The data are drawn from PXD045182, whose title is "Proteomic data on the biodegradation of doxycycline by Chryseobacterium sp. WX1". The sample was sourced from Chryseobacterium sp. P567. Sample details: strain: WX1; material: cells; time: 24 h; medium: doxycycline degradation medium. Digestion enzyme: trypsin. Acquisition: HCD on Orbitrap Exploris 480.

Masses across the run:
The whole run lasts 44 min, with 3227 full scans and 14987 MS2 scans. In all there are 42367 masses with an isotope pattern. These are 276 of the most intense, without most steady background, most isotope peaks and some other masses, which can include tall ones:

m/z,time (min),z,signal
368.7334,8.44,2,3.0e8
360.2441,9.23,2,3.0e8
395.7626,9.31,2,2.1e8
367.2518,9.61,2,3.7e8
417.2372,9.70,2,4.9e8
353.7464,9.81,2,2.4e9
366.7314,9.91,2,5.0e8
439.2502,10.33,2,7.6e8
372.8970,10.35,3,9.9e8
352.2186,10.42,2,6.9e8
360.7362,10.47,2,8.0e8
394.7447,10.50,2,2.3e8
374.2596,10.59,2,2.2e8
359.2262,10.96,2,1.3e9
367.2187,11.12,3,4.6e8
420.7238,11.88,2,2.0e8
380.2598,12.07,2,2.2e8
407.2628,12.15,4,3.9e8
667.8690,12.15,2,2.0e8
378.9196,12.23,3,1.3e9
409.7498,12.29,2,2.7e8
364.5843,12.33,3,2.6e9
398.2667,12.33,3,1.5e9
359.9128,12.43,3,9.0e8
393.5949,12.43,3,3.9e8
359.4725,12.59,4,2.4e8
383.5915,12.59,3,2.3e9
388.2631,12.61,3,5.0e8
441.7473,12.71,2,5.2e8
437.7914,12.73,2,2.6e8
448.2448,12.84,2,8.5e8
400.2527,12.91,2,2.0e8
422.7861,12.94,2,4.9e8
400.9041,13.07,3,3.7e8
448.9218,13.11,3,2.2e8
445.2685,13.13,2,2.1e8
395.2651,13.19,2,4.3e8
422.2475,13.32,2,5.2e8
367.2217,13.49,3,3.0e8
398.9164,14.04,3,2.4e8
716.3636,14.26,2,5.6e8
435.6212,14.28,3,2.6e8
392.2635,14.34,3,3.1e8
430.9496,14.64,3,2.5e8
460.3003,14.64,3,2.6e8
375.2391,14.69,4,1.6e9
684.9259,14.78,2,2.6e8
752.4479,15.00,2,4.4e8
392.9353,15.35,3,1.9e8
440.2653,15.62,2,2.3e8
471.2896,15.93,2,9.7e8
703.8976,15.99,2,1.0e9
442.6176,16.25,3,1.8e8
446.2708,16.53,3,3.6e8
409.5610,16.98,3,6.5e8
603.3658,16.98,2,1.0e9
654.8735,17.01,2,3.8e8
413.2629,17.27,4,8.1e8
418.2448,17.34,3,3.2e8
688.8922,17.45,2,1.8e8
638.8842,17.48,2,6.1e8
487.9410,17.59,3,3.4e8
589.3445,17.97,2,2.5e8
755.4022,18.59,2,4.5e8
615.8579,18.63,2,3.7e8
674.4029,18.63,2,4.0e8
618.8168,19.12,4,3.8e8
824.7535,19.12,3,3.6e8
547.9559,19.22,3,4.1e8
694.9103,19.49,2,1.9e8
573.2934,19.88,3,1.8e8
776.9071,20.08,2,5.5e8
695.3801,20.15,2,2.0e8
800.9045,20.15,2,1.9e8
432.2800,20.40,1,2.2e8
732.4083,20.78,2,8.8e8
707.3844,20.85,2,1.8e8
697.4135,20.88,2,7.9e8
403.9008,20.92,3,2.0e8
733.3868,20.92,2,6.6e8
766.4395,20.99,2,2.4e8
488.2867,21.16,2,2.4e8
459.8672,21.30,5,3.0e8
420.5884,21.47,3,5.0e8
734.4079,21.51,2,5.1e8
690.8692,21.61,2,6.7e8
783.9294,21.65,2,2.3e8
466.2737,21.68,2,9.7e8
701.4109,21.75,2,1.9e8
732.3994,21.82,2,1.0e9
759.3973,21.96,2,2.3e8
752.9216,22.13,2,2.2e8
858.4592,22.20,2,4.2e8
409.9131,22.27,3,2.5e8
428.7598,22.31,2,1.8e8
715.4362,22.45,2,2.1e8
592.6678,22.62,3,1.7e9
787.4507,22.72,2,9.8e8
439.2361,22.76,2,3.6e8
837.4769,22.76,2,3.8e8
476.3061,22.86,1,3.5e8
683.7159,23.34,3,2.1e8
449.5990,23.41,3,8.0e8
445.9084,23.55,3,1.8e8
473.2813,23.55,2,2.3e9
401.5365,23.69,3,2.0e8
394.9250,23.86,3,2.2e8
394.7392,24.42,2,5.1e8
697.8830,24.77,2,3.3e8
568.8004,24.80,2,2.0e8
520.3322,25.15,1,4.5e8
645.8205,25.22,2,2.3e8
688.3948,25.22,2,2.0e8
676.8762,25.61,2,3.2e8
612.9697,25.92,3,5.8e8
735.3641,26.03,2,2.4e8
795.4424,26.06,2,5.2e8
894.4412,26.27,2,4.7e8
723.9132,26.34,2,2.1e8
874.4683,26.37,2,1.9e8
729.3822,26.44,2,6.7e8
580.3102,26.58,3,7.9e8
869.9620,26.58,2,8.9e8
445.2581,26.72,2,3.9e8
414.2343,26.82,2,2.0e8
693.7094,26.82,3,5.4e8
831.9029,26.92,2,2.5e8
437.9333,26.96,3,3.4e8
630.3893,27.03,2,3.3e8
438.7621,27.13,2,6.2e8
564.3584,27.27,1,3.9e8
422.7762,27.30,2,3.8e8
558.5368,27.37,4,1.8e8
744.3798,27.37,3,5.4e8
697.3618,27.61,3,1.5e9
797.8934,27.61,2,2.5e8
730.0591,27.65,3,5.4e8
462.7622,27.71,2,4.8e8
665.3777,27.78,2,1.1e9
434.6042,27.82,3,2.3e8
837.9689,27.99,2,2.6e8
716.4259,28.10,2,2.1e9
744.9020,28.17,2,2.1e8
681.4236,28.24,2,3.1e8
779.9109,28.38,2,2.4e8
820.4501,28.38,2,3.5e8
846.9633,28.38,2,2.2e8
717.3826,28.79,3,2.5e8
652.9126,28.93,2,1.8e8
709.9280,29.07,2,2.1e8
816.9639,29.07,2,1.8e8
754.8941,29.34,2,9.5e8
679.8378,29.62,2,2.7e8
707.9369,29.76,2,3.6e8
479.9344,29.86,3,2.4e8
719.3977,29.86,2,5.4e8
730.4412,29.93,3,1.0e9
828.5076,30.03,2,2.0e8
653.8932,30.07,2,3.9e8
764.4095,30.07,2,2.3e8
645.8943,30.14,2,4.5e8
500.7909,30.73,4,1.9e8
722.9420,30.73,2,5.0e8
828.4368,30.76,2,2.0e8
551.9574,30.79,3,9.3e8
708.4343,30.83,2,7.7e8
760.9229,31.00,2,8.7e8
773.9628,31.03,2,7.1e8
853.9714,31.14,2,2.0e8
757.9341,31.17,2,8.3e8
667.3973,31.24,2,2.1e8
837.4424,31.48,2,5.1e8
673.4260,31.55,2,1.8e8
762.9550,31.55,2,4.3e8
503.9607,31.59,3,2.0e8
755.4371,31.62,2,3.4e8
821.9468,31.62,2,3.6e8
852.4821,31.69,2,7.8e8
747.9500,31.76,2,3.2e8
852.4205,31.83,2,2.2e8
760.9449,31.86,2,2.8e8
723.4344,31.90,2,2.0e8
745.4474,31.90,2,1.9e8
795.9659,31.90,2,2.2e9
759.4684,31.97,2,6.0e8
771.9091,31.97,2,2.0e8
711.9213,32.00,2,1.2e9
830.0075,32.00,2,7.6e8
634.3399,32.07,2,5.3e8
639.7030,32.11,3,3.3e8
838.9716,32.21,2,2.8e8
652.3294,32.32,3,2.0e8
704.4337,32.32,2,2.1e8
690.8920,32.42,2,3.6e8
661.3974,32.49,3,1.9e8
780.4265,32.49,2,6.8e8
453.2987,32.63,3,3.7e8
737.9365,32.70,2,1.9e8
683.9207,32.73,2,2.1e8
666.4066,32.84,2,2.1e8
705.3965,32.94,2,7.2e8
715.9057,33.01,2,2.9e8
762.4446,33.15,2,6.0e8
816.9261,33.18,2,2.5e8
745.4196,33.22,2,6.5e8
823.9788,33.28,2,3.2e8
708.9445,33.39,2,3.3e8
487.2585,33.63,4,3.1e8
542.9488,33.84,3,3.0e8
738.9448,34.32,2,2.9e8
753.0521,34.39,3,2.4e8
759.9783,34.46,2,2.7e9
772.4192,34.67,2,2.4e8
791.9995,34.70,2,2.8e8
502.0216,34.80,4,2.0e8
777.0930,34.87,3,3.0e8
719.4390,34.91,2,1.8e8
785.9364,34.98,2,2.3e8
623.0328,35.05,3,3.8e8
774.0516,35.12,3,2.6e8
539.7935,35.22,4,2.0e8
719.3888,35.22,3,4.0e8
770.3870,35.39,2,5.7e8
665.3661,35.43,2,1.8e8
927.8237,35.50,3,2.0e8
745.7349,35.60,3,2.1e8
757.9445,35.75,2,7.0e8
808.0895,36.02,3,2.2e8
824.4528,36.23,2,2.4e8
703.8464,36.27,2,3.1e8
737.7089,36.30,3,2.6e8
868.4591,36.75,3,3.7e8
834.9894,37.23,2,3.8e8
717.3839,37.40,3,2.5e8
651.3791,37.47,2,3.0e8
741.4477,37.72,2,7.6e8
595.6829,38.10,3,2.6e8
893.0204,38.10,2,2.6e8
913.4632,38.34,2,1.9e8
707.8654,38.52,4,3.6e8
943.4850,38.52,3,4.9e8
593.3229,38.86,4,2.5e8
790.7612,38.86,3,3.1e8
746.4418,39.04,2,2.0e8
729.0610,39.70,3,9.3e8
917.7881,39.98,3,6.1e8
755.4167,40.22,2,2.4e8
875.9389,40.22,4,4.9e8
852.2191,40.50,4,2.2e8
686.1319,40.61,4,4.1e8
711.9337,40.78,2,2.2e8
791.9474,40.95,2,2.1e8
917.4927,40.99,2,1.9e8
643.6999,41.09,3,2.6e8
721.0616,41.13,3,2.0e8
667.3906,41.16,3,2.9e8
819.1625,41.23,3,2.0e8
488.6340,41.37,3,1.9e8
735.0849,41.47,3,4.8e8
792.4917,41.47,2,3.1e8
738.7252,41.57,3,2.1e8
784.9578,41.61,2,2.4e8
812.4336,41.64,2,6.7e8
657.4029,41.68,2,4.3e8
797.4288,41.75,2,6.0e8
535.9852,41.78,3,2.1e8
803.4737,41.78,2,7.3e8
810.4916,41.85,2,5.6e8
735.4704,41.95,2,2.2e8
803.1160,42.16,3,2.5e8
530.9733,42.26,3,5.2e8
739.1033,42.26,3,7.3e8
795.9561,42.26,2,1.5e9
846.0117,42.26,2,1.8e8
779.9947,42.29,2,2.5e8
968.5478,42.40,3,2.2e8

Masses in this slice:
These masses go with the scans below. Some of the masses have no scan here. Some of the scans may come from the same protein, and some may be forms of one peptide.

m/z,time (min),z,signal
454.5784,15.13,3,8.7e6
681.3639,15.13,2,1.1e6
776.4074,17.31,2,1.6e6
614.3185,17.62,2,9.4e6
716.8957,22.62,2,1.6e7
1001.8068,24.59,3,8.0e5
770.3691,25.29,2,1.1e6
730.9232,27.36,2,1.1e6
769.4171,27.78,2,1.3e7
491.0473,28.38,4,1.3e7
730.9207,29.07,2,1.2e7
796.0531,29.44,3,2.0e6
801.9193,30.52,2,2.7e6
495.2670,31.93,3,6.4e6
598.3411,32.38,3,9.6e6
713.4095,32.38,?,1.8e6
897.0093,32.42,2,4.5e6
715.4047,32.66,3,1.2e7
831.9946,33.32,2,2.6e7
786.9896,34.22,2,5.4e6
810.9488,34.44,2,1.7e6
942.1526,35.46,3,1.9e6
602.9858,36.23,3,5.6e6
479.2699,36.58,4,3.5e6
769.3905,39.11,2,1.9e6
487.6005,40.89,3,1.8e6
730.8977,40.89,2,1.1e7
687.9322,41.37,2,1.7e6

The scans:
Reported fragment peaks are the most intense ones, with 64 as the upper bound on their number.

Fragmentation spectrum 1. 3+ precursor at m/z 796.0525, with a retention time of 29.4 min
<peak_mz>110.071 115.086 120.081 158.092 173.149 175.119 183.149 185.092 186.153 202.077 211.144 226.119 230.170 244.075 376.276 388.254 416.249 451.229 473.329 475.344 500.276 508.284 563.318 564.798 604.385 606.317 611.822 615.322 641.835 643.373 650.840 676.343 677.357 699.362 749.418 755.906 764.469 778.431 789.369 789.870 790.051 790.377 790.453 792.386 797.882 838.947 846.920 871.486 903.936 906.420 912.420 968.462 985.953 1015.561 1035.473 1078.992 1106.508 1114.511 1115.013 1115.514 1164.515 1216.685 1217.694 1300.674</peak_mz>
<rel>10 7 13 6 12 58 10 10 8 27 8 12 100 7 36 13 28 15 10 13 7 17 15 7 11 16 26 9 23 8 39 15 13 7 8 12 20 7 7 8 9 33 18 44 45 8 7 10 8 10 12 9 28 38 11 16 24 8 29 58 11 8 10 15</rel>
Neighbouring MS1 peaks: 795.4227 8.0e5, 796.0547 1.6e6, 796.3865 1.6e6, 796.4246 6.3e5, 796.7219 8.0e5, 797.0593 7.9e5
Leading candidate: [TMT6plex]-WFNDNEEGNK[TMT6plex]NEFER, almost certain, 99%
Source protein: PglZ domain-containing protein (EU348_04975, A0A411DJM0, Chryseobacterium indologenes)
Peak labels: imm F at 120.081; y(1)-17 at 158.092; y(1) at 175.119; y(3)^2 at 226.119; whole tag at 230.170; a(1) at 388.254; b(1) at 416.249; y(3) at 451.229; b(2) at 563.318; y(8)^2 at 611.822; internal GNK[TMT6plex]N at 643.373; y(9)^2 at 676.343; b(3) at 677.357; y(11)-17^2 at 789.369; y(11)-17^2 iso1 at 789.870; parent-18^3 at 790.051; parent-17^3 at 790.377; b(4) at 792.386; y(11)^2 at 797.882; b(10)^2 at 846.920; b(11)^2 at 903.936; y(13)^2 at 912.420; b(12)^2 at 968.462; y(14)^2 at 985.953; b(6) at 1035.473; b(7) at 1164.515

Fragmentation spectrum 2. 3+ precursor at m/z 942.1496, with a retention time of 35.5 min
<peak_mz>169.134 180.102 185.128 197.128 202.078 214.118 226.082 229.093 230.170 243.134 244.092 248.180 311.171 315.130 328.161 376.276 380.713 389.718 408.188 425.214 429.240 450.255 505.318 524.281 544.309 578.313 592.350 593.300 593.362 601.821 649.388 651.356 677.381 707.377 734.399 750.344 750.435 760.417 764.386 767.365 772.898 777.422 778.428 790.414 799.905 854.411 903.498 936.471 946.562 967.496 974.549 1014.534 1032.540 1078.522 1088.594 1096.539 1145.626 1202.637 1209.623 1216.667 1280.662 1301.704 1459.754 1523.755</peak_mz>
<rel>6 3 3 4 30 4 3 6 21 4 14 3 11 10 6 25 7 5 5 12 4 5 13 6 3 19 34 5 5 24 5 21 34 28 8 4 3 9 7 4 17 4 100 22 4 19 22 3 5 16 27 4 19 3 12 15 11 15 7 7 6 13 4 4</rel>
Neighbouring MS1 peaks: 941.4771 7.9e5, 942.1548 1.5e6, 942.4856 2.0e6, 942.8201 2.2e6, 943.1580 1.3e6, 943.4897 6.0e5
Leading candidate: [TMT6plex]-GYQVTPVNNVNEALELM[Oxidation]DSEK[TMT6plex], almost certain, 99%
Source protein: PglZ domain-containing protein (EU348_04975, A0A411DJM0, Chryseobacterium indologenes)
Peak labels: internal PV-28 at 169.134; internal AL at 185.128; internal PV at 197.128; internal VN at 214.118; internal NE-18 at 226.082; internal NN at 229.093; whole tag at 230.170; internal LE at 243.134; internal NE at 244.092; internal PVN at 311.171; internal NEA at 315.130; internal VNN at 328.161; y(1) at 376.276; internal PVNN at 425.214; b(2) at 450.255; y(2) at 505.318; internal PVNNV at 524.281; b(3) at 578.313; y(3) at 592.350; a(4) at 649.388; b(4) at 677.381; y(4) at 707.377; a(5) at 750.435; b(5)-18 at 760.417; b(5) at 778.428; y(5)-64 at 790.414; y(5) at 854.411; y(6)-64 at 903.498; parent-17^3 at 936.471; a(7) at 946.562; y(6) at 967.496; b(7) at 974.549; y(7)-64 at 1032.540; y(7)-18 at 1078.522; b(8) at 1088.594; y(7) at 1096.539; y(8)-64 at 1145.626; b(9) at 1202.637; y(8) at 1209.623; y(9)-64 at 1216.667; y(9) at 1280.662; b(10) at 1301.704; y(11)-64 at 1459.754; y(11) at 1523.755

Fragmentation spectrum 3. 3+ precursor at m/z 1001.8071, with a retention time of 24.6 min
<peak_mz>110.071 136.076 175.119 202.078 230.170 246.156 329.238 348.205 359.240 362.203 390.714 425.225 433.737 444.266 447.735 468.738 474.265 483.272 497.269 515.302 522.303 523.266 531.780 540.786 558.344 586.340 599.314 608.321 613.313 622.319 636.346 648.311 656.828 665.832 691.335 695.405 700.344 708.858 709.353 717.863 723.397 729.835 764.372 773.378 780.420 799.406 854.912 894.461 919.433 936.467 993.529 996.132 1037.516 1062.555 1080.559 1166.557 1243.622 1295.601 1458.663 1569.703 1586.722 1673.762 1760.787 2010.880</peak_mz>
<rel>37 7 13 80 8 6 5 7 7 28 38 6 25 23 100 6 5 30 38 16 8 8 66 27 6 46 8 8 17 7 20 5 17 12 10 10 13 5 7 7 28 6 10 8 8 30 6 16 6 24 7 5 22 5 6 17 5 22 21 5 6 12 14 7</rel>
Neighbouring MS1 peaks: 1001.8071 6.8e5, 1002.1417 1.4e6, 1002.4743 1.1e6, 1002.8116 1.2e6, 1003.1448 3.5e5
Leading candidate: [TMT6plex]-VDAAHGNVSYSSQYEETHYNYLAR, almost certain, 99%
Source protein: Vgr family protein (EU348_20590, A0A411DSY7, Chryseobacterium indologenes)
Peak labels: imm H at 110.071; imm Y at 136.076; y(1) at 175.119; whole tag at 230.170; y(2) at 246.156; b(1) at 329.238; y(3) at 359.240; b(5)^2 at 362.203; b(6)^2 at 390.714; b(2) at 444.266; b(7)^2 at 447.735; y(7)^2 at 468.738; b(8)^2 at 497.269; b(3) at 515.302; y(4) at 522.303; b(9)-18^2 at 531.780; b(9)^2 at 540.786; a(4) at 558.344; b(4) at 586.340; b(10)-18^2 at 613.313; b(10)^2 at 622.319; y(5) at 636.346; y(10)^2 at 648.311; b(11)-18^2 at 656.828; b(11)^2 at 665.832; a(5) at 695.405; b(12)-18^2 at 700.344; b(12)^2 at 709.353; b(5) at 723.397; y(11)^2 at 729.835; b(13)-18^2 at 764.372; b(13)^2 at 773.378; b(6) at 780.420; y(6) at 799.406; b(14)^2 at 854.912; b(7) at 894.461; b(15)^2 at 919.433; y(7) at 936.467; b(8) at 993.529; parent-17^3 at 996.132; y(8) at 1037.516; b(9)-18 at 1062.555; b(9) at 1080.559; y(9) at 1166.557; b(10) at 1243.622; y(10) at 1295.601; y(11) at 1458.663; y(12)-17 at 1569.703; y(12) at 1586.722; y(13) at 1673.762; y(14) at 1760.787; y(16) at 2010.880

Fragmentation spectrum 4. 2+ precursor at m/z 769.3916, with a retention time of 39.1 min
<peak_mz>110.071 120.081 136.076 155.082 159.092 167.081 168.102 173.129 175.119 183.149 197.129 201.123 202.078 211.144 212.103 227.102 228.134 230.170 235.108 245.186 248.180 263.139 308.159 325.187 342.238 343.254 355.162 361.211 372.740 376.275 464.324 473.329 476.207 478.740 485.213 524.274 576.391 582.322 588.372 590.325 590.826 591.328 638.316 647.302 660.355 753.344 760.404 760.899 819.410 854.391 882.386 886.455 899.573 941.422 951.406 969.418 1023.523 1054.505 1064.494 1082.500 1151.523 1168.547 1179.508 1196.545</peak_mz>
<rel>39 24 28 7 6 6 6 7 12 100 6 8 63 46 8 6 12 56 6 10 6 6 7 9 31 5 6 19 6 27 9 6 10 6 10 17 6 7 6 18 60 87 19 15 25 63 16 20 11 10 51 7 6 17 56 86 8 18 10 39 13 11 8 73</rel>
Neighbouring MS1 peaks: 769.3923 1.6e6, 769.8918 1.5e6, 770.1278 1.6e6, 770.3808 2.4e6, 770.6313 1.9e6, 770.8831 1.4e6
Leading candidate: [TMT6plex]-MYNDESLNPIL, almost certain, 99%
Source protein: DUF4254 domain-containing protein (EU348_19860, A0A411DSK4, Chryseobacterium indologenes)
Peak labels: imm Y at 136.076; whole tag at 230.170; y(2) at 245.186; internal LNP at 325.187; y(3) at 342.238; b(1) at 361.211; b(2) at 524.274; b(3) at 638.316; b(4) at 753.344; a(5) at 854.391; b(5) at 882.386; a(6) at 941.422; b(6)-18 at 951.406; b(6) at 969.418; a(7) at 1054.505; b(7)-18 at 1064.494; b(7) at 1082.500; a(8) at 1168.547; b(8)-17 at 1179.508; b(8) at 1196.545

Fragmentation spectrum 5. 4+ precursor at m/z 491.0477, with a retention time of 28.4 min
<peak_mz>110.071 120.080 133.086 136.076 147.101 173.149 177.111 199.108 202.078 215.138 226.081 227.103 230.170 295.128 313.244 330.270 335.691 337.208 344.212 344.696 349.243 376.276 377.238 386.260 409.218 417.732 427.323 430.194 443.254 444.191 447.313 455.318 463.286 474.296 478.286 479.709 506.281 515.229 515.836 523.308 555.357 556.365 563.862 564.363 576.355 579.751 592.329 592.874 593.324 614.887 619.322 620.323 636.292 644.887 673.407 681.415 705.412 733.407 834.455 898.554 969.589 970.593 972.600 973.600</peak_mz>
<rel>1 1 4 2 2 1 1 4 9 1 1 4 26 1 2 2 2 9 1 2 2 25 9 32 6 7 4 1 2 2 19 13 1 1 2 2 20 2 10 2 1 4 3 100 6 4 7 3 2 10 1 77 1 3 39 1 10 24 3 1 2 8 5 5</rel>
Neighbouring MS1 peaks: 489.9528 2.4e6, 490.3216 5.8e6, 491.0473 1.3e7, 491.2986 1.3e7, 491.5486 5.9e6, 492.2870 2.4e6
Leading candidate: [TMT6plex]-FENITPK[TMT6plex]PEAK[TMT6plex], almost certain, 99%
Source protein: DUF4254 domain-containing protein (EU348_19860, A0A411DSK4, Chryseobacterium indologenes)
Peak labels: imm F at 120.080; internal TP at 199.108; internal IT at 215.138; internal PE at 227.103; whole tag at 230.170; y(4)^2 at 337.208; a(1) at 349.243; y(1) at 376.276; b(1) at 377.238; internal PK[TMT6plex]-28 at 427.323; y(2) at 447.313; internal PK[TMT6plex] at 455.318; a(2) at 478.286; b(2) at 506.281; y(5)^2 at 515.836; y(6)-18^2 at 555.357; internal TPK[TMT6plex] at 556.365; y(6)^2 at 564.363; y(3) at 576.355; a(3) at 592.329; y(7)^2 at 614.887; b(3) at 620.323; b(7)^2 at 644.887; y(4) at 673.407; internal PK[TMT6plex]PE at 681.415; a(4) at 705.412; b(4) at 733.407; b(5) at 834.455

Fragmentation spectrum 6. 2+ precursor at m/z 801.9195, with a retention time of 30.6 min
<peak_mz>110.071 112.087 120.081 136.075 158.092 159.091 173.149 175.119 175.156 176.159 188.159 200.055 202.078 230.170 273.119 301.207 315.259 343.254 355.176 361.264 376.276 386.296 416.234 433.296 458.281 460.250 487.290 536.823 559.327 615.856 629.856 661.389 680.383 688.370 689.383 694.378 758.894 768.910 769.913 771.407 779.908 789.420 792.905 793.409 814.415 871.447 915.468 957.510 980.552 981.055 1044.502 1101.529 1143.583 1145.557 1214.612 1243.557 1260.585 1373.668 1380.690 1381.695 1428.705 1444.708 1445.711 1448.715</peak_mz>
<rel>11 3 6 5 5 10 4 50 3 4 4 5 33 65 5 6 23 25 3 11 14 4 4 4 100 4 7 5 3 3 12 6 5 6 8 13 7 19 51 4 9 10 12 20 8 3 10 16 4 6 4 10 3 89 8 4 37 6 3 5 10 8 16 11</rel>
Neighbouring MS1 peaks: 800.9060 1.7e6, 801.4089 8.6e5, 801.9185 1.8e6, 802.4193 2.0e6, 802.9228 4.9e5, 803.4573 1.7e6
Leading candidate: [TMT6plex]-IN[Deamidated]TETPAWAVDR, almost certain, 99%
Source protein: DUF4254 domain-containing protein (EU348_19860, A0A411DSK4, Chryseobacterium indologenes)
Peak labels: imm R-17 at 112.087; y(1)-17 at 158.092; imm W at 159.091; y(1) at 175.119; whole tag at 230.170; y(2)-17 at 273.119; a(1) at 315.259; b(1) at 343.254; internal PAW at 355.176; b(2) at 458.281; y(4) at 460.250; b(3) at 559.327; b(4) at 688.370; b(5)-18 at 771.407; b(5) at 789.420; parent-18^2 at 792.905; parent-17^2 at 793.409; y(7) at 814.415; y(8) at 915.468; b(7) at 957.510; y(9) at 1044.502; b(8) at 1143.583; y(10) at 1145.557; b(9) at 1214.612; y(11)-17 at 1243.557; y(11) at 1260.585; b(11) at 1428.705

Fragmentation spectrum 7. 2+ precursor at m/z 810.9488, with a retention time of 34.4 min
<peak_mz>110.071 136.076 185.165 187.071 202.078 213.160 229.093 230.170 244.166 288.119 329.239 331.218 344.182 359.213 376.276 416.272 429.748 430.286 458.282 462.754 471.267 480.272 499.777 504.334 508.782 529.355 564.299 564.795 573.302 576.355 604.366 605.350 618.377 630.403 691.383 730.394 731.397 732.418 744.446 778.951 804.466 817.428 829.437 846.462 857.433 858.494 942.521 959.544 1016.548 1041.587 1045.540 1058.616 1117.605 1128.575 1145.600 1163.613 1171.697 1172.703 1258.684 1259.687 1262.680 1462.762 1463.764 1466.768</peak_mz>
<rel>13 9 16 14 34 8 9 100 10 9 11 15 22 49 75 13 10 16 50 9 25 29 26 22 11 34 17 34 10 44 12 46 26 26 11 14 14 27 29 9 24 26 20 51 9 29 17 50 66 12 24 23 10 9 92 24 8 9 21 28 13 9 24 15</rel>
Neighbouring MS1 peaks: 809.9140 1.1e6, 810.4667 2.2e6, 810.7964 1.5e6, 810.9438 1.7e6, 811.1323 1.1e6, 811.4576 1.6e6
Leading candidate: [TMT6plex]-EVFPDLDAEK[TMT6plex], almost certain, 99%
Source protein: Cholesterol oxidase (EU348_14780, A0A411DPR6, Chryseobacterium indologenes)
Peak labels: whole tag at 230.170; a(1) at 331.218; b(1) at 359.213; y(1) at 376.276; a(2) at 430.286; b(2) at 458.282; y(7)-18^2 at 499.777; y(7)^2 at 508.782; y(8)-18^2 at 573.302; y(3) at 576.355; b(3) at 605.350; y(4) at 691.383; y(5) at 804.466; b(5) at 817.428; y(7) at 1016.548; b(7) at 1045.540; y(8)-18 at 1145.600; y(8) at 1163.613; y(9) at 1262.680

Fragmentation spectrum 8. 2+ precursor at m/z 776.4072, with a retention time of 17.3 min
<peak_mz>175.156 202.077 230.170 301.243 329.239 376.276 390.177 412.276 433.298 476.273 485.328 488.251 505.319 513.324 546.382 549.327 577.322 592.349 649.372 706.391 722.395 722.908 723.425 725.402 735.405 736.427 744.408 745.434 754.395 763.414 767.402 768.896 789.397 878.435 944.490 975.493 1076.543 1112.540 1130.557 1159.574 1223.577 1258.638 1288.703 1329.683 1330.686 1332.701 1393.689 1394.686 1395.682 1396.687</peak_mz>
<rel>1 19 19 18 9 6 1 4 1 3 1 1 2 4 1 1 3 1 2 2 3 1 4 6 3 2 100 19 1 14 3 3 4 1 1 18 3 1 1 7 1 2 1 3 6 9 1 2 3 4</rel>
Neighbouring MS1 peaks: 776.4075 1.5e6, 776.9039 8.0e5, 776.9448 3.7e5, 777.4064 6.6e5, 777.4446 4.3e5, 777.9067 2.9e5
Leading candidate: [TMT6plex]-VM[Oxidation]TPDGGGSEK[TMT6plex], almost certain, 99%
Source protein: Vgr family protein (EU348_20590, A0A411DSY7, Chryseobacterium indologenes)
Peak labels: whole tag at 230.170; a(1) at 301.243; b(1) at 329.239; y(1) at 376.276; b(2)-64 at 412.276; b(2) at 476.273; y(8)^2 at 488.251; y(2) at 505.319; b(3)-64 at 513.324; a(3) at 549.327; b(3) at 577.322; y(3) at 592.349; y(4) at 649.372; y(5) at 706.391; b(5)-64 at 725.402; parent-64^2 at 744.408; y(6) at 763.414; parent-18^2 at 767.402; b(5) at 789.397; y(7) at 878.435; y(8) at 975.493; y(9) at 1076.543; b(10)-64 at 1112.540; y(10)-64 at 1159.574; y(10) at 1223.577

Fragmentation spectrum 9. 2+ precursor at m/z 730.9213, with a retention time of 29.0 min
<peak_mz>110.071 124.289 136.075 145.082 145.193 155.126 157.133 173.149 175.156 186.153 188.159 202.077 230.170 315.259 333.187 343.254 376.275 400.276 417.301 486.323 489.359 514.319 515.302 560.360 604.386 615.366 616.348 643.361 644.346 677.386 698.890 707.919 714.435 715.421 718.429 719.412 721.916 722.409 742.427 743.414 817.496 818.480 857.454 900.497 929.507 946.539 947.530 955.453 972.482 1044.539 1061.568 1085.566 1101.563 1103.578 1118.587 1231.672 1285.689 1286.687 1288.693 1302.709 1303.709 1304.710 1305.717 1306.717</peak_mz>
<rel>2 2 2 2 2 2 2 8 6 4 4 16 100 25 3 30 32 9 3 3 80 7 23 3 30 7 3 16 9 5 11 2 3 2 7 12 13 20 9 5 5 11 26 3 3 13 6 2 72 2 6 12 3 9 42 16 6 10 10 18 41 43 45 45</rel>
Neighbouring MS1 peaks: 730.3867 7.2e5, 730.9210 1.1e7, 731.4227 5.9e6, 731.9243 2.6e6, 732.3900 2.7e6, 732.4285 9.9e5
Leading candidate: [TMT6plex]-IGNEVN[Deamidated]DLK[TMT6plex], highly likely, 95%
Source protein: Aminotransferase class I/II-fold pyridoxal phosphate-dependent enzyme (EU348_11375, A0A411DN26, Chryseobacterium indologenes)
Peak labels: whole tag at 230.170; a(1) at 315.259; b(1) at 343.254; y(1) at 376.275; b(2) at 400.276; a(3) at 486.323; y(2) at 489.359; b(3) at 514.319; y(3) at 604.386; a(4) at 615.366; b(4) at 643.361; a(5) at 714.435; y(4) at 719.412; parent-18^2 at 721.916; parent-17^2 at 722.409; b(5) at 742.427; y(5) at 818.480; b(6) at 857.454; y(6)-18 at 929.507; y(6) at 947.530; b(7)-17 at 955.453; b(7) at 972.482; y(7)-17 at 1044.539; y(7) at 1061.568; b(8) at 1085.566; y(8)-17 at 1101.563; y(8) at 1118.587

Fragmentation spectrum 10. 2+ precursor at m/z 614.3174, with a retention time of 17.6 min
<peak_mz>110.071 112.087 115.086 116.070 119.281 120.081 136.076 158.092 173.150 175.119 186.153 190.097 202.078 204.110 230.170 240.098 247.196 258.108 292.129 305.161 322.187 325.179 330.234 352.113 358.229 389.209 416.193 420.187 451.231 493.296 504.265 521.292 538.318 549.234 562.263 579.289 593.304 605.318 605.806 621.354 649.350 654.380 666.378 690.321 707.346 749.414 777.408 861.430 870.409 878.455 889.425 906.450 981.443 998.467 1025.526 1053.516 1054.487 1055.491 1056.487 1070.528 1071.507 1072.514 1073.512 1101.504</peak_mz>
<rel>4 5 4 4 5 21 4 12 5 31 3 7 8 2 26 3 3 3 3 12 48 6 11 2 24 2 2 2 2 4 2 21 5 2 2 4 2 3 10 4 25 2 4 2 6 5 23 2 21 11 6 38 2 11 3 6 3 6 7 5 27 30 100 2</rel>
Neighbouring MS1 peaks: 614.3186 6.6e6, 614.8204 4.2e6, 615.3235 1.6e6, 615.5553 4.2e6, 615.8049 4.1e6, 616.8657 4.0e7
Leading candidate: [TMT6plex]-QYQQEFR, almost certain, 99%
Source protein: PglZ domain-containing protein (EU348_04975, A0A411DJM0, Chryseobacterium indologenes)
Peak labels: imm R-17 at 112.087; imm F at 120.081; imm Y at 136.076; y(1)-17 at 158.092; y(1) at 175.119; whole tag at 230.170; internal QE-18 at 240.098; internal QE at 258.108; internal YQ at 292.129; y(2)-17 at 305.161; y(2) at 322.187; a(1) at 330.234; b(1) at 358.229; internal YQQ at 420.187; y(3) at 451.231; a(2) at 493.296; b(2)-17 at 504.265; b(2) at 521.292; internal YQQE at 549.234; y(4)-17 at 562.263; y(4) at 579.289; parent-18^2 at 605.318; parent-17^2 at 605.806; a(3) at 621.354; b(3) at 649.350; y(5)-17 at 690.321; y(5) at 707.346; a(4) at 749.414; b(4) at 777.408; y(6) at 870.409; a(5) at 878.455; b(5)-17 at 889.425; b(5) at 906.450; a(6) at 1025.526; b(6) at 1053.516

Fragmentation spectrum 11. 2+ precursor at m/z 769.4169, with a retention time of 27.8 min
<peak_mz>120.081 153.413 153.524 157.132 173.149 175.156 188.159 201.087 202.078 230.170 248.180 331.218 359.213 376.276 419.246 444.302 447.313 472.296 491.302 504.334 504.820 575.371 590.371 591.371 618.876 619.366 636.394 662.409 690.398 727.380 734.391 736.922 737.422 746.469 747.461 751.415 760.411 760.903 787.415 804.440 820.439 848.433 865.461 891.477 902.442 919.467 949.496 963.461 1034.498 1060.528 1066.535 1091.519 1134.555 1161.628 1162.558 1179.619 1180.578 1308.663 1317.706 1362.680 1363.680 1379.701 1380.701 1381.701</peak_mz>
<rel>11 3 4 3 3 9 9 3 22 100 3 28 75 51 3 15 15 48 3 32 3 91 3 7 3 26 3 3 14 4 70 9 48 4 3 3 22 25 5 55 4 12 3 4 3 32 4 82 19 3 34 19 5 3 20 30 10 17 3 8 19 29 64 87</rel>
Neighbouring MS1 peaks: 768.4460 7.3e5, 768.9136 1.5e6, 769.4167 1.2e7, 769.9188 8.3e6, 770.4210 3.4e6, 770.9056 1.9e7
Leading candidate: [TMT6plex]-ELFDNDAGAK[TMT6plex], almost certain, 99%
Source protein: Efflux RND transporter periplasmic adaptor subunit (EU348_12645, A0A411DNW3, Chryseobacterium indologenes)
Peak labels: imm F at 120.081; whole tag at 230.170; a(1) at 331.218; b(1) at 359.213; y(1) at 376.276; a(2) at 444.302; y(2) at 447.313; b(2) at 472.296; y(3) at 504.334; y(4) at 575.371; a(3) at 591.371; b(3) at 619.366; y(5) at 690.398; b(4) at 734.391; parent-18^2 at 760.411; parent-17^2 at 760.903; y(6)-17 at 787.415; y(6) at 804.440; a(5) at 820.439; b(5) at 848.433; y(7)-17 at 902.442; y(7) at 919.467; b(6) at 963.461; b(7) at 1034.498; y(8) at 1066.535; b(8) at 1091.519; a(9) at 1134.555; b(9) at 1162.558; y(9) at 1179.619

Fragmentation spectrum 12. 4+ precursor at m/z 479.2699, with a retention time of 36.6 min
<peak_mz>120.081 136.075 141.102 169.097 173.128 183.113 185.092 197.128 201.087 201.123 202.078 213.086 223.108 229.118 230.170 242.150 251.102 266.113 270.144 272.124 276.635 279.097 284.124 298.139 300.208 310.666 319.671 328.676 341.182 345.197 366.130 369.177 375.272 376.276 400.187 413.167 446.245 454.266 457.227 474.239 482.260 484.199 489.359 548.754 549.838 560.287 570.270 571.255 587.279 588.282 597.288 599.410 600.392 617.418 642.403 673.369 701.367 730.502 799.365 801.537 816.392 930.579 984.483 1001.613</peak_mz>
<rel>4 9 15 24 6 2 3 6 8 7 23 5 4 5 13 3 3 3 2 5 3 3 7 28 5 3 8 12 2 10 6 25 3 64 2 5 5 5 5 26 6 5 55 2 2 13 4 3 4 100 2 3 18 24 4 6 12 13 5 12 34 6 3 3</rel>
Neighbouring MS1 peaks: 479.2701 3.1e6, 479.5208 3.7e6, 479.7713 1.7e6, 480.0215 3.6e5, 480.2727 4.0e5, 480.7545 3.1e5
Leading candidate: [TMT6plex]-DENIDPAEALQLK[TMT6plex], almost certain, 99%
Source protein: DUF4254 domain-containing protein (EU348_19860, A0A411DSK4, Chryseobacterium indologenes)
Peak labels: internal PA-28 at 141.102; internal PA at 169.097; internal DP-28 at 185.092; internal AE at 201.087; internal ID-28 at 201.123; internal DP at 213.086; internal ID at 229.118; whole tag at 230.170; internal LQ at 242.150; internal AEA at 272.124; internal DPA at 284.124; internal PAE at 298.139; b(1) at 345.197; internal PAEA at 369.177; y(1) at 376.276; internal DPAE at 413.167; a(2) at 446.245; b(2) at 474.239; internal PAEAL at 482.260; y(2) at 489.359; y(8)^2 at 549.838; a(3) at 560.287; b(3)-18 at 570.270; b(3)-17 at 571.255; b(3) at 588.282; y(3)-18 at 599.410; y(3)-17 at 600.392; y(3) at 617.418; a(4) at 673.369; b(4) at 701.367; y(4) at 730.502; b(5)-17 at 799.365; y(5) at 801.537; b(5) at 816.392; y(6) at 930.579; b(7) at 984.483; y(7) at 1001.613

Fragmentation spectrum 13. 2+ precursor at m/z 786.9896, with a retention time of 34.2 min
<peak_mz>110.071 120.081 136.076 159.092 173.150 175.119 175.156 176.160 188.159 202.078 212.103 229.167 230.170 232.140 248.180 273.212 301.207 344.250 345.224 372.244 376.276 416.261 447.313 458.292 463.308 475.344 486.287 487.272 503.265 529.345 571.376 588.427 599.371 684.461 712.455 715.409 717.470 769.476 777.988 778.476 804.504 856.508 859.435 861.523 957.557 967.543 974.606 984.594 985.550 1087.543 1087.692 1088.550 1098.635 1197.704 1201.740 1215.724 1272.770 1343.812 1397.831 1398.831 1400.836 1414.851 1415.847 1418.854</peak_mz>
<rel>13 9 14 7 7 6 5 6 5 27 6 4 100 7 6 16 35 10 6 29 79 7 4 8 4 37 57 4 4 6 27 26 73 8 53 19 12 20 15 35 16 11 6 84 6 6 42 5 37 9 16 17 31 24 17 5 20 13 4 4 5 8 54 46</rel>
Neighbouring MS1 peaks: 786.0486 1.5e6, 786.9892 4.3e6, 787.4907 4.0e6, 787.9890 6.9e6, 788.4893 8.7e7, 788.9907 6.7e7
Leading candidate: [TMT6plex]-AANLIGSEIVK[TMT6plex], almost certain, 99%
Source protein: Aminotransferase class I/II-fold pyridoxal phosphate-dependent enzyme (EU348_11375, A0A411DN26, Chryseobacterium indologenes)
Peak labels: whole tag at 230.170; a(1) at 273.212; b(1) at 301.207; a(2) at 344.250; b(2) at 372.244; y(1) at 376.276; a(3) at 458.292; y(2) at 475.344; b(3) at 486.287; a(4) at 571.376; y(3) at 588.427; b(4) at 599.371; a(5) at 684.461; b(5) at 712.455; y(4) at 717.470; b(6) at 769.476; parent-18^2 at 777.988; parent-17^2 at 778.476; y(5) at 804.504; b(7) at 856.508; y(6) at 861.523; a(8) at 957.557; b(8)-18 at 967.543; y(7) at 974.606; b(8) at 985.550; y(8) at 1087.692; b(9) at 1098.635; b(10) at 1197.704; y(9) at 1201.740; y(10) at 1272.770

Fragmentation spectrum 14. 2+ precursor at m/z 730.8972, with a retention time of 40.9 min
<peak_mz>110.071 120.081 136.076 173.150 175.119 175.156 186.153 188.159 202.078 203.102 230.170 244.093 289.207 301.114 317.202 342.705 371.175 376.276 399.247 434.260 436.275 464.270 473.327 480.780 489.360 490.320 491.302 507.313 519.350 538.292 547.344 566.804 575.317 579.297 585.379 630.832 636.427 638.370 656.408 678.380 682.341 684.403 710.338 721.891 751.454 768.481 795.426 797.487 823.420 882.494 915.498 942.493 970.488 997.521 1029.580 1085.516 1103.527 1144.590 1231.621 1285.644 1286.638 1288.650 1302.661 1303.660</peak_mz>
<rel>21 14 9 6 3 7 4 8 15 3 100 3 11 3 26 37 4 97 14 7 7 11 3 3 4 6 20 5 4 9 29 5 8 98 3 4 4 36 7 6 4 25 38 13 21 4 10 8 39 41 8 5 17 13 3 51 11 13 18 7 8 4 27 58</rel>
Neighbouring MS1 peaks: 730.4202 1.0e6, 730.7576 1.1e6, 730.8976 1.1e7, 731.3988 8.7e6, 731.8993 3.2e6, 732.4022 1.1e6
Leading candidate: [TMT6plex]-SFDMLFDK[TMT6plex], almost certain, 99%
Source protein: Chromosomal replication initiator protein DnaA (dnaA, A0AAD0YRX9, Chryseobacterium indologenes)
Peak labels: imm F at 120.081; whole tag at 230.170; a(1) at 289.207; b(1) at 317.202; y(1) at 376.276; a(2) at 436.275; b(2) at 464.270; y(2) at 491.302; b(3) at 579.297; y(3) at 638.370; a(4) at 682.341; b(4) at 710.338; parent-18^2 at 721.891; y(4) at 751.454; a(5) at 795.426; b(5) at 823.420; y(5) at 882.494; a(6) at 942.493; b(6) at 970.488; y(6) at 997.521; b(7) at 1085.516; y(7) at 1144.590

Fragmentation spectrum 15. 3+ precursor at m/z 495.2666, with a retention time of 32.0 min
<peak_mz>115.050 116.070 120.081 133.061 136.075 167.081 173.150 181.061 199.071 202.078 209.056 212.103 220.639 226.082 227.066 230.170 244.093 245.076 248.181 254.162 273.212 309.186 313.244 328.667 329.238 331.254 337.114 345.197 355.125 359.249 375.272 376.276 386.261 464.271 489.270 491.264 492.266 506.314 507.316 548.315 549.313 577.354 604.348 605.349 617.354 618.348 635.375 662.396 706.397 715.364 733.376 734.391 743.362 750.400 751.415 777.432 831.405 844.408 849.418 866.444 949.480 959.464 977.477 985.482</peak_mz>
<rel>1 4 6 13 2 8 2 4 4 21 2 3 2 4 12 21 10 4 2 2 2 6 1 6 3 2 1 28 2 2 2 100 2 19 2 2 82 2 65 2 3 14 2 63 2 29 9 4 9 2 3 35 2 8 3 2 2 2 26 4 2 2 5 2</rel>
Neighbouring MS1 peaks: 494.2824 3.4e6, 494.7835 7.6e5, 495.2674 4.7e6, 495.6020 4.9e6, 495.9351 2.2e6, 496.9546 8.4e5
Leading candidate: [TMT6plex]-DFLEDQMK[TMT6plex], almost certain, 99%
Source protein: PglZ domain-containing protein (EU348_04975, A0A411DJM0, Chryseobacterium indologenes)
Peak labels: imm F at 120.081; internal ED-18 at 227.066; whole tag at 230.170; internal DQ at 244.093; internal ED at 245.076; y(2)^2 at 254.162; b(1) at 345.197; y(1)-17 at 359.249; y(1) at 376.276; a(2) at 464.271; b(2) at 492.266; y(2) at 507.316; a(3) at 577.354; b(3) at 605.349; y(3)-17 at 618.348; y(3) at 635.375; a(4) at 706.397; y(4)-17 at 733.376; b(4) at 734.391; y(4) at 750.400; b(5)-18 at 831.405; b(5) at 849.418; a(6) at 949.480; b(6)-18 at 959.464; b(6) at 977.477

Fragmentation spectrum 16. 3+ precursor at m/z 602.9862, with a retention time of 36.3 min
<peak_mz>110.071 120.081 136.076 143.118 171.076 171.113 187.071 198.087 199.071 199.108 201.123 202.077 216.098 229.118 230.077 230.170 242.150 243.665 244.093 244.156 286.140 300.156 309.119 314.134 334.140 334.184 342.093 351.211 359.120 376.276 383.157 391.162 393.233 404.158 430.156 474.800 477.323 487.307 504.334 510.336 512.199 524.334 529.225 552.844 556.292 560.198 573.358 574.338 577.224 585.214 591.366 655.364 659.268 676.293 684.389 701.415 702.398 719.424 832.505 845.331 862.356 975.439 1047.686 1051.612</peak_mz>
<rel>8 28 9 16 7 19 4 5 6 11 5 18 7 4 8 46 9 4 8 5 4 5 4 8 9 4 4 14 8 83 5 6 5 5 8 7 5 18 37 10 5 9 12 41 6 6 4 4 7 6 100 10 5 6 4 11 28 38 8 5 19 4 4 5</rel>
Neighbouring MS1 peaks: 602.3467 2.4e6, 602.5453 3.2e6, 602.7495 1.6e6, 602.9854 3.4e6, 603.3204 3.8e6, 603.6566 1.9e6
Leading candidate: VADNEFADLLQSQK[TMT6plex], almost certain, 99%
Source protein: PglZ domain-containing protein (EU348_04975, A0A411DJM0, Chryseobacterium indologenes)
Peak labels: imm F at 120.081; a(2) at 143.118; b(2) at 171.113; internal AD at 187.071; internal QS-18 at 198.087; internal DL-28 at 201.123; internal QS at 216.098; internal DL at 229.118; internal DN at 230.077; whole tag at 230.170; internal LQ at 242.150; internal NE at 244.093; y(2)-17^2 at 244.156; b(3) at 286.140; internal ADL at 300.156; internal FAD at 334.140; y(4)-18^2 at 351.211; internal DNE at 359.120; y(1) at 376.276; b(4)-17 at 383.157; internal NEF at 391.162; internal ADNE at 430.156; y(2)-17 at 487.307; y(2) at 504.334; b(5)-17 at 512.199; b(5) at 529.225; y(3)-18 at 573.358; y(3)-17 at 574.338; y(3) at 591.366; b(6)-17 at 659.268; b(6) at 676.293; y(4)-18 at 701.415; y(4)-17 at 702.398; y(4) at 719.424; y(5) at 832.505; b(8)-17 at 845.331; b(8) at 862.356; b(9) at 975.439

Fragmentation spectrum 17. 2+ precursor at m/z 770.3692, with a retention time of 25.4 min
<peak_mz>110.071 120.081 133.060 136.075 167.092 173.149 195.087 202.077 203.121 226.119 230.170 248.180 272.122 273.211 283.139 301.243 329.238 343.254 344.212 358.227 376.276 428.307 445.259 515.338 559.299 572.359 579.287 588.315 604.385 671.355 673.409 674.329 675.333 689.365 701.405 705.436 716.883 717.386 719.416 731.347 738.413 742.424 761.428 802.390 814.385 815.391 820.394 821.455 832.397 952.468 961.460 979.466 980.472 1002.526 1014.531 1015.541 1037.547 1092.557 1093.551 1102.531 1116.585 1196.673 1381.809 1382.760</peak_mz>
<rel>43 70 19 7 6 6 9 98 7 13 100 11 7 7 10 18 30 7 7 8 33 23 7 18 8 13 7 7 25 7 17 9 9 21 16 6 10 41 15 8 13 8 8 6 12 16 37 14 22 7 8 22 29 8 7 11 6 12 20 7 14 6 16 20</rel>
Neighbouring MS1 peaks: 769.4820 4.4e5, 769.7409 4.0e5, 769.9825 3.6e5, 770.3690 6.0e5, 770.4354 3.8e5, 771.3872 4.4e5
Leading candidate: [TMT6plex]-TQETMPQGFSAN, more likely than not, 75%
Source protein: Chromosomal replication initiator protein DnaA (dnaA, A0AAD0YRX9, Chryseobacterium indologenes), if the peptide is right
Peak labels: imm F at 120.081; y(1) at 133.060; whole tag at 230.170; b(3) at 588.315; b(4)-18 at 671.355; b(4) at 689.365; b(5)-18 at 802.390; b(5) at 820.394; b(8) at 1102.531

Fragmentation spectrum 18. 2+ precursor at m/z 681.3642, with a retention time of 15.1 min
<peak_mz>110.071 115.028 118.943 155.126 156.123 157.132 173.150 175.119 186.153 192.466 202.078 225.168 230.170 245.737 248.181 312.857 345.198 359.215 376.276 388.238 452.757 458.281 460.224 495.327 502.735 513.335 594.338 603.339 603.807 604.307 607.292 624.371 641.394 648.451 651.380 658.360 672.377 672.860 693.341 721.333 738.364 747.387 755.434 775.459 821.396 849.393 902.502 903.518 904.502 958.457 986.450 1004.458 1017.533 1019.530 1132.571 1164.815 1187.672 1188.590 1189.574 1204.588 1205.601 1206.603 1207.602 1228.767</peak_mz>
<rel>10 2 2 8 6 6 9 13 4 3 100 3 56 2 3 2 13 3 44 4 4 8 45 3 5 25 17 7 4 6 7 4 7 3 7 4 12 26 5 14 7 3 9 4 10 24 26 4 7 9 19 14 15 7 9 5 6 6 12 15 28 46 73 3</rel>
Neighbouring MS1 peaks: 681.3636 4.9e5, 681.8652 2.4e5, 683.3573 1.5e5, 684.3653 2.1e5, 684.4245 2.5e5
Leading candidate: [TMT6plex]-DDFNQHK[TMT6plex], almost certain, 99%
Source protein: PglZ domain-containing protein (EU348_04975, A0A411DJM0, Chryseobacterium indologenes)
Peak labels: imm H at 110.071; whole tag at 230.170; b(1) at 345.198; y(1) at 376.276; b(2) at 460.224; y(2)-18 at 495.327; y(2) at 513.335; b(3) at 607.292; y(3)-17 at 624.371; y(3) at 641.394; a(4) at 693.341; b(4) at 721.333; y(4) at 755.434; a(5) at 821.396; b(5) at 849.393; y(5) at 902.502; a(6) at 958.457; b(6) at 986.450; y(6) at 1017.533

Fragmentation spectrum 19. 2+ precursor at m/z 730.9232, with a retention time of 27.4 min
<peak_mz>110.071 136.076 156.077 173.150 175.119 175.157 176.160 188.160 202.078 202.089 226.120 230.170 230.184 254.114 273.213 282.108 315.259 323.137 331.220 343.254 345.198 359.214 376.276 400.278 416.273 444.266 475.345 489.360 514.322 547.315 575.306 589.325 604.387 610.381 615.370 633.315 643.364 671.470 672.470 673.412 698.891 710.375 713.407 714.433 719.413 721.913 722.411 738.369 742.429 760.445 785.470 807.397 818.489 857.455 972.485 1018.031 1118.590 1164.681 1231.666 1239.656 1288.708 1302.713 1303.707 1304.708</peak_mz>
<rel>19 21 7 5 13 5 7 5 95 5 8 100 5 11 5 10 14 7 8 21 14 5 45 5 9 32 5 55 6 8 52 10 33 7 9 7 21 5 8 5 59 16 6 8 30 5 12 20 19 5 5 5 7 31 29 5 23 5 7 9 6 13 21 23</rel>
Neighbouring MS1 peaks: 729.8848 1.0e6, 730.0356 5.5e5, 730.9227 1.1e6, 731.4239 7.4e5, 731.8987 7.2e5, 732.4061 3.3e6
Same precursor as scan 9, but 2 min earlier. Recurring here: that scan's b(6), b(7), y(1), y(2), y(3), y(4), y(5) and y(8).
Leading candidate: [TMT6plex]-IGNEVN[Deamidated]DLK[TMT6plex], almost certain, 99%
Source protein: Aminotransferase class I/II-fold pyridoxal phosphate-dependent enzyme (EU348_11375, A0A411DN26, Chryseobacterium indologenes)
Peak labels: whole tag at 230.170; a(1) at 315.259; b(1) at 343.254; y(1) at 376.276; b(2) at 400.278; y(2) at 489.360; b(3) at 514.322; y(3) at 604.387; a(4) at 615.370; b(4) at 643.364; a(5) at 714.433; y(4) at 719.413; parent-18^2 at 721.913; parent-17^2 at 722.411; b(5) at 742.429; y(5) at 818.489; b(6) at 857.455; b(7) at 972.485; y(8) at 1118.590

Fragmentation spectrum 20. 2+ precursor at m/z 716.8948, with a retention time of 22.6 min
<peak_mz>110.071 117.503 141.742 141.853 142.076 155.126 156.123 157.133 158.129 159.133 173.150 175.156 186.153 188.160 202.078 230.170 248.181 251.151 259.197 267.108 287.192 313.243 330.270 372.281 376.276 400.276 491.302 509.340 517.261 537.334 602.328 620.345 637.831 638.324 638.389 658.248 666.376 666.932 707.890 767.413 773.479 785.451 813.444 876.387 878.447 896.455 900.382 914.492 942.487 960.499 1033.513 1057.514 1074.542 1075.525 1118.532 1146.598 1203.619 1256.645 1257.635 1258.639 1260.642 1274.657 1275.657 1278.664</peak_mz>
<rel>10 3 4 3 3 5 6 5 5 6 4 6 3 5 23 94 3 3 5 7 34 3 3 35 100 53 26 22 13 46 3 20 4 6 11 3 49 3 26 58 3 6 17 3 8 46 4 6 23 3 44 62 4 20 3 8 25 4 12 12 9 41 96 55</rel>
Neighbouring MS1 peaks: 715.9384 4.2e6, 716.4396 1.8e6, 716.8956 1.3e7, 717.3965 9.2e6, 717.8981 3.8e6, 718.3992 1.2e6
Leading candidate: [TMT6plex]-GLHEFEDK[TMT6plex], almost certain, 99%
Source protein: Dipeptidase PepE (pepE, A0A4U8VTY3, Chryseobacterium indologenes)
Peak labels: imm H at 110.071; whole tag at 230.170; internal LH at 251.151; a(1) at 259.197; internal HE at 267.108; b(1) at 287.192; a(2) at 372.281; y(1) at 376.276; b(2) at 400.276; y(2) at 491.302; a(3) at 509.340; y(6)^2 at 517.261; b(3) at 537.334; y(3)-18 at 602.328; y(3) at 620.345; b(4) at 666.376; parent-18^2 at 707.890; y(4) at 767.413; a(5) at 785.451; b(5) at 813.444; y(5)-18 at 878.447; y(5) at 896.455; a(6) at 914.492; b(6) at 942.487; y(6) at 1033.513; b(7) at 1057.514; y(7) at 1146.598

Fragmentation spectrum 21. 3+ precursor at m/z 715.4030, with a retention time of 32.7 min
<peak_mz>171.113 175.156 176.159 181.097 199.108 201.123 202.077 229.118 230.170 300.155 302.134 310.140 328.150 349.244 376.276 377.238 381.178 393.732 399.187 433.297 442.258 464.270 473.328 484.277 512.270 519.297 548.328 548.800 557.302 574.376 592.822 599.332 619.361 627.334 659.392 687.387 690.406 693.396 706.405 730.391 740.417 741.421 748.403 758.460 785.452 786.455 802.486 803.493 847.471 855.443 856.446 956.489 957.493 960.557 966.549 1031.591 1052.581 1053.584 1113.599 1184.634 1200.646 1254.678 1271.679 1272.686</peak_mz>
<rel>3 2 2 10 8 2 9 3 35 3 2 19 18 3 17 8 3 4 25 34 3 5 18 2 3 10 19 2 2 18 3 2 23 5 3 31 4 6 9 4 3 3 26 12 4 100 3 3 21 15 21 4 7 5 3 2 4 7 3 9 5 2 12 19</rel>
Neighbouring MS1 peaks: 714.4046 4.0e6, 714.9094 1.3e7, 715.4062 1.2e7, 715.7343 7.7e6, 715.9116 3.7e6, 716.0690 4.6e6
Leading candidate: [TMT6plex]-STTPAVPTEAIVEADGK[TMT6plex], almost certain, 99%
Source protein: Efflux RND transporter periplasmic adaptor subunit (EU348_12645, A0A411DNW3, Chryseobacterium indologenes)
Peak labels: internal AV at 171.113; internal TP-18 at 181.097; internal TP at 199.108; internal VE-28 at 201.123; internal VE at 229.118; whole tag at 230.170; internal TTP at 300.155; internal TEA at 302.134; internal PTE-18 at 310.140; internal PTE at 328.150; y(1) at 376.276; internal PTEA at 399.187; y(2) at 433.297; internal PTEAI at 512.270; b(3) at 519.297; y(3) at 548.328; y(4) at 619.361; a(5) at 659.392; b(5) at 687.387; y(5)-18 at 730.391; y(5) at 748.403; a(6) at 758.460; b(6) at 786.455; y(6) at 847.471; y(7) at 960.557; b(8)-18 at 966.549; y(8) at 1031.591; b(9) at 1113.599; b(10) at 1184.634
Likely also present: [TMT6plex]-FSYLDTPK[TMT6plex]/2 at m/z 714.91, with b(2) at 464.270; y(2) at 473.328; y(3) at 574.376; b(3) at 627.334; b(4) at 740.417; y(5) at 802.486; b(5) at 855.443; b(6) at 956.489; y(7) at 1052.581

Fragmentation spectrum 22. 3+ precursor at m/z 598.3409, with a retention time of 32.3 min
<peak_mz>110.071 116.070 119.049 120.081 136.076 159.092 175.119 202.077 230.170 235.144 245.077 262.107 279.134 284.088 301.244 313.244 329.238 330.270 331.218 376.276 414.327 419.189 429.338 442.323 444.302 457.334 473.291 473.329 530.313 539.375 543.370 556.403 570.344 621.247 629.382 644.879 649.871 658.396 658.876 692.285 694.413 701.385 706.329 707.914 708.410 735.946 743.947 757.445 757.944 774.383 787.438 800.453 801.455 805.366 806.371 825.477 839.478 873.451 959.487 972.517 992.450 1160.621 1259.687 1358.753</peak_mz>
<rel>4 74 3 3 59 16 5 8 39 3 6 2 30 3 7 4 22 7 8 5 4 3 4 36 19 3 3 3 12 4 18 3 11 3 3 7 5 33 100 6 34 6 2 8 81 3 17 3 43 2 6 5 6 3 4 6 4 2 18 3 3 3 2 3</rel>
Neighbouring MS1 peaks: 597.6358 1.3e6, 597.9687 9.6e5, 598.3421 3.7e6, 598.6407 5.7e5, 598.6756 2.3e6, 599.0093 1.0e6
Leading candidate: [TMT6plex]-TIVDEGDK[TMT6plex]VVYP, almost certain, 99%
Source protein: Aminotransferase class I/II-fold pyridoxal phosphate-dependent enzyme (EU348_11375, A0A411DN26, Chryseobacterium indologenes)
Peak labels: y(1) at 116.070; imm Y at 136.076; whole tag at 230.170; internal DE at 245.077; y(2) at 279.134; b(1) at 331.218; internal K[TMT6plex]V-28 at 429.338; b(2) at 444.302; internal K[TMT6plex]V at 457.334; internal DK[TMT6plex] at 473.291; internal GDK[TMT6plex] at 530.313; b(3) at 543.370; internal K[TMT6plex]VV at 556.403; internal GDK[TMT6plex]V at 629.382; b(8)-18^2 at 649.871; b(4) at 658.396; b(8)^2 at 658.876; b(9)^2 at 708.410; b(10)^2 at 757.944; b(5) at 787.438; b(11)^2 at 839.478; b(7) at 959.487

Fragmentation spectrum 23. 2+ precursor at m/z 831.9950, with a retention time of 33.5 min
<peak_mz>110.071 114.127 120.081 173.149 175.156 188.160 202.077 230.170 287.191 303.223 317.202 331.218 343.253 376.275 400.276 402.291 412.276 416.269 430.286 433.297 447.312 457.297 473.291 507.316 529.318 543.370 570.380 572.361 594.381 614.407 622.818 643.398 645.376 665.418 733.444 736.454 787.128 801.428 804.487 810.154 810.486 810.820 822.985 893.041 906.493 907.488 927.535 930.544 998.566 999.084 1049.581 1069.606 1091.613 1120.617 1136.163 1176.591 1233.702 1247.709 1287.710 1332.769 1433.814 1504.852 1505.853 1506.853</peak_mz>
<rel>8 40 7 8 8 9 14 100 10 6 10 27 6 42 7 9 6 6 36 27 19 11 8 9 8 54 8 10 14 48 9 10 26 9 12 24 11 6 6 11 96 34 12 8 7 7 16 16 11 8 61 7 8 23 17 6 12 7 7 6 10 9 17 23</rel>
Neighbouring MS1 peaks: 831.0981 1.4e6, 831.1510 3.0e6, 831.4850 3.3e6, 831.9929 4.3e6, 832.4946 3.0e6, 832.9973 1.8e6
Leading candidate: [TMT6plex]-SVGVALGTIEMK[TMT6plex], highly likely, 90%
Source protein: Efflux RND transporter periplasmic adaptor subunit (EU348_12645, A0A411DNW3, Chryseobacterium indologenes)
Peak labels: whole tag at 230.170; b(1) at 317.202; y(1) at 376.275; b(2) at 416.269; b(3) at 473.291; y(2) at 507.316; b(4) at 572.361; b(5) at 643.398; parent-18^2 at 822.985; y(10) at 1247.709; b(11) at 1287.710

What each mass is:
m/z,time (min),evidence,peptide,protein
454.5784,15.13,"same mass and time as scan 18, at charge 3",[TMT6plex]-DDFNQHK[TMT6plex],PglZ domain-containing protein (A0A411DJM0)
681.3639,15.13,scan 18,[TMT6plex]-DDFNQHK[TMT6plex],PglZ domain-containing protein (A0A411DJM0)
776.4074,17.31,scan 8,[TMT6plex]-VM[Oxidation]TPDGGGSEK[TMT6plex],Vgr family protein (A0A411DSY7)
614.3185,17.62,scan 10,[TMT6plex]-QYQQEFR,PglZ domain-containing protein (A0A411DJM0)
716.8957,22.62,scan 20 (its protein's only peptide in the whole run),[TMT6plex]-GLHEFEDK[TMT6plex],pepE (rests on one peptide)
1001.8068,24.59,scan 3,[TMT6plex]-VDAAHGNVSYSSQYEETHYNYLAR,Vgr family protein (A0A411DSY7)
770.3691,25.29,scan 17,[TMT6plex]-TQETMPQGFSAN (uncertain),"dnaA, if the peptide is right"
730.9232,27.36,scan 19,[TMT6plex]-IGNEVN[Deamidated]DLK[TMT6plex],Aminotransferase class I/II-fold pyridoxal phosphate-dependent enzyme (A0A411DN26)
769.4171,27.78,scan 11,[TMT6plex]-ELFDNDAGAK[TMT6plex],Efflux RND transporter periplasmic adaptor subunit (A0A411DNW3)
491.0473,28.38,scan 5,[TMT6plex]-FENITPK[TMT6plex]PEAK[TMT6plex],DUF4254 domain-containing protein (A0A411DSK4)
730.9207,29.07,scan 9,[TMT6plex]-IGNEVN[Deamidated]DLK[TMT6plex],Aminotransferase class I/II-fold pyridoxal phosphate-dependent enzyme (A0A411DN26)
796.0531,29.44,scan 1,[TMT6plex]-WFNDNEEGNK[TMT6plex]NEFER,PglZ domain-containing protein (A0A411DJM0)
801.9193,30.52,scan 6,[TMT6plex]-IN[Deamidated]TETPAWAVDR,DUF4254 domain-containing protein (A0A411DSK4)
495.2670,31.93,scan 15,[TMT6plex]-DFLEDQMK[TMT6plex],PglZ domain-containing protein (A0A411DJM0)
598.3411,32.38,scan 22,[TMT6plex]-TIVDEGDK[TMT6plex]VVYP,Aminotransferase class I/II-fold pyridoxal phosphate-dependent enzyme (A0A411DN26)
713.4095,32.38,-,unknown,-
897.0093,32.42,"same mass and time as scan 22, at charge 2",[TMT6plex]-TIVDEGDK[TMT6plex]VVYP,Aminotransferase class I/II-fold pyridoxal phosphate-dependent enzyme (A0A411DN26)
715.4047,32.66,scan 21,[TMT6plex]-STTPAVPTEAIVEADGK[TMT6plex],Efflux RND transporter periplasmic adaptor subunit (A0A411DNW3)
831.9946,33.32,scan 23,[TMT6plex]-SVGVALGTIEMK[TMT6plex],Efflux RND transporter periplasmic adaptor subunit (A0A411DNW3)
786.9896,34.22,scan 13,[TMT6plex]-AANLIGSEIVK[TMT6plex],Aminotransferase class I/II-fold pyridoxal phosphate-dependent enzyme (A0A411DN26)
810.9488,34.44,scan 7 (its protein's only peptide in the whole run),[TMT6plex]-EVFPDLDAEK[TMT6plex],Cholesterol oxidase (A0A411DPR6) (rests on one peptide)
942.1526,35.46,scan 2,[TMT6plex]-GYQVTPVNNVNEALELM[Oxidation]DSEK[TMT6plex],PglZ domain-containing protein (A0A411DJM0)
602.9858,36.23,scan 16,VADNEFADLLQSQK[TMT6plex],PglZ domain-containing protein (A0A411DJM0)
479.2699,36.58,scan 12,[TMT6plex]-DENIDPAEALQLK[TMT6plex],DUF4254 domain-containing protein (A0A411DSK4)
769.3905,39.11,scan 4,[TMT6plex]-MYNDESLNPIL,DUF4254 domain-containing protein (A0A411DSK4)
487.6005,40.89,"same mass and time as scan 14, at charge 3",[TMT6plex]-SFDMLFDK[TMT6plex],dnaA
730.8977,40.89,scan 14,[TMT6plex]-SFDMLFDK[TMT6plex],dnaA
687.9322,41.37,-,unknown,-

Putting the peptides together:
- Scans 1, 2, 10, 15, 16 and 18: 6 peptides of PglZ domain-containing protein (EU348_04975, A0A411DJM0, Chryseobacterium indologenes). These scans cover residues 26-46, 131-137, 169-182, 291-313 and 338-344 of its 514 residues.
- Scans 3 and 8: 2 peptides of Vgr family protein (EU348_20590, A0A411DSY7, Chryseobacterium indologenes). These scans cover residues 257-280 and 513-523 of its 720 residues.
- Scans 4, 5, 6 and 12: 4 peptides of DUF4254 domain-containing protein (EU348_19860, A0A411DSK4, Chryseobacterium indologenes). These scans cover residues 60-72, 97-119 and 187-197 of its 204 residues.
- Scans 9, 13, 19 and 22: 3 peptides of Aminotransferase class I/II-fold pyridoxal phosphate-dependent enzyme (EU348_11375, A0A411DN26, Chryseobacterium indologenes). These scans cover residues 7-26 and 112-123 of its 417 residues.
- Scans 11, 21 and 23: 3 peptides of Efflux RND transporter periplasmic adaptor subunit (EU348_12645, A0A411DNW3, Chryseobacterium indologenes). These scans cover residues 58-69, 150-159 and 316-332 of its 409 residues.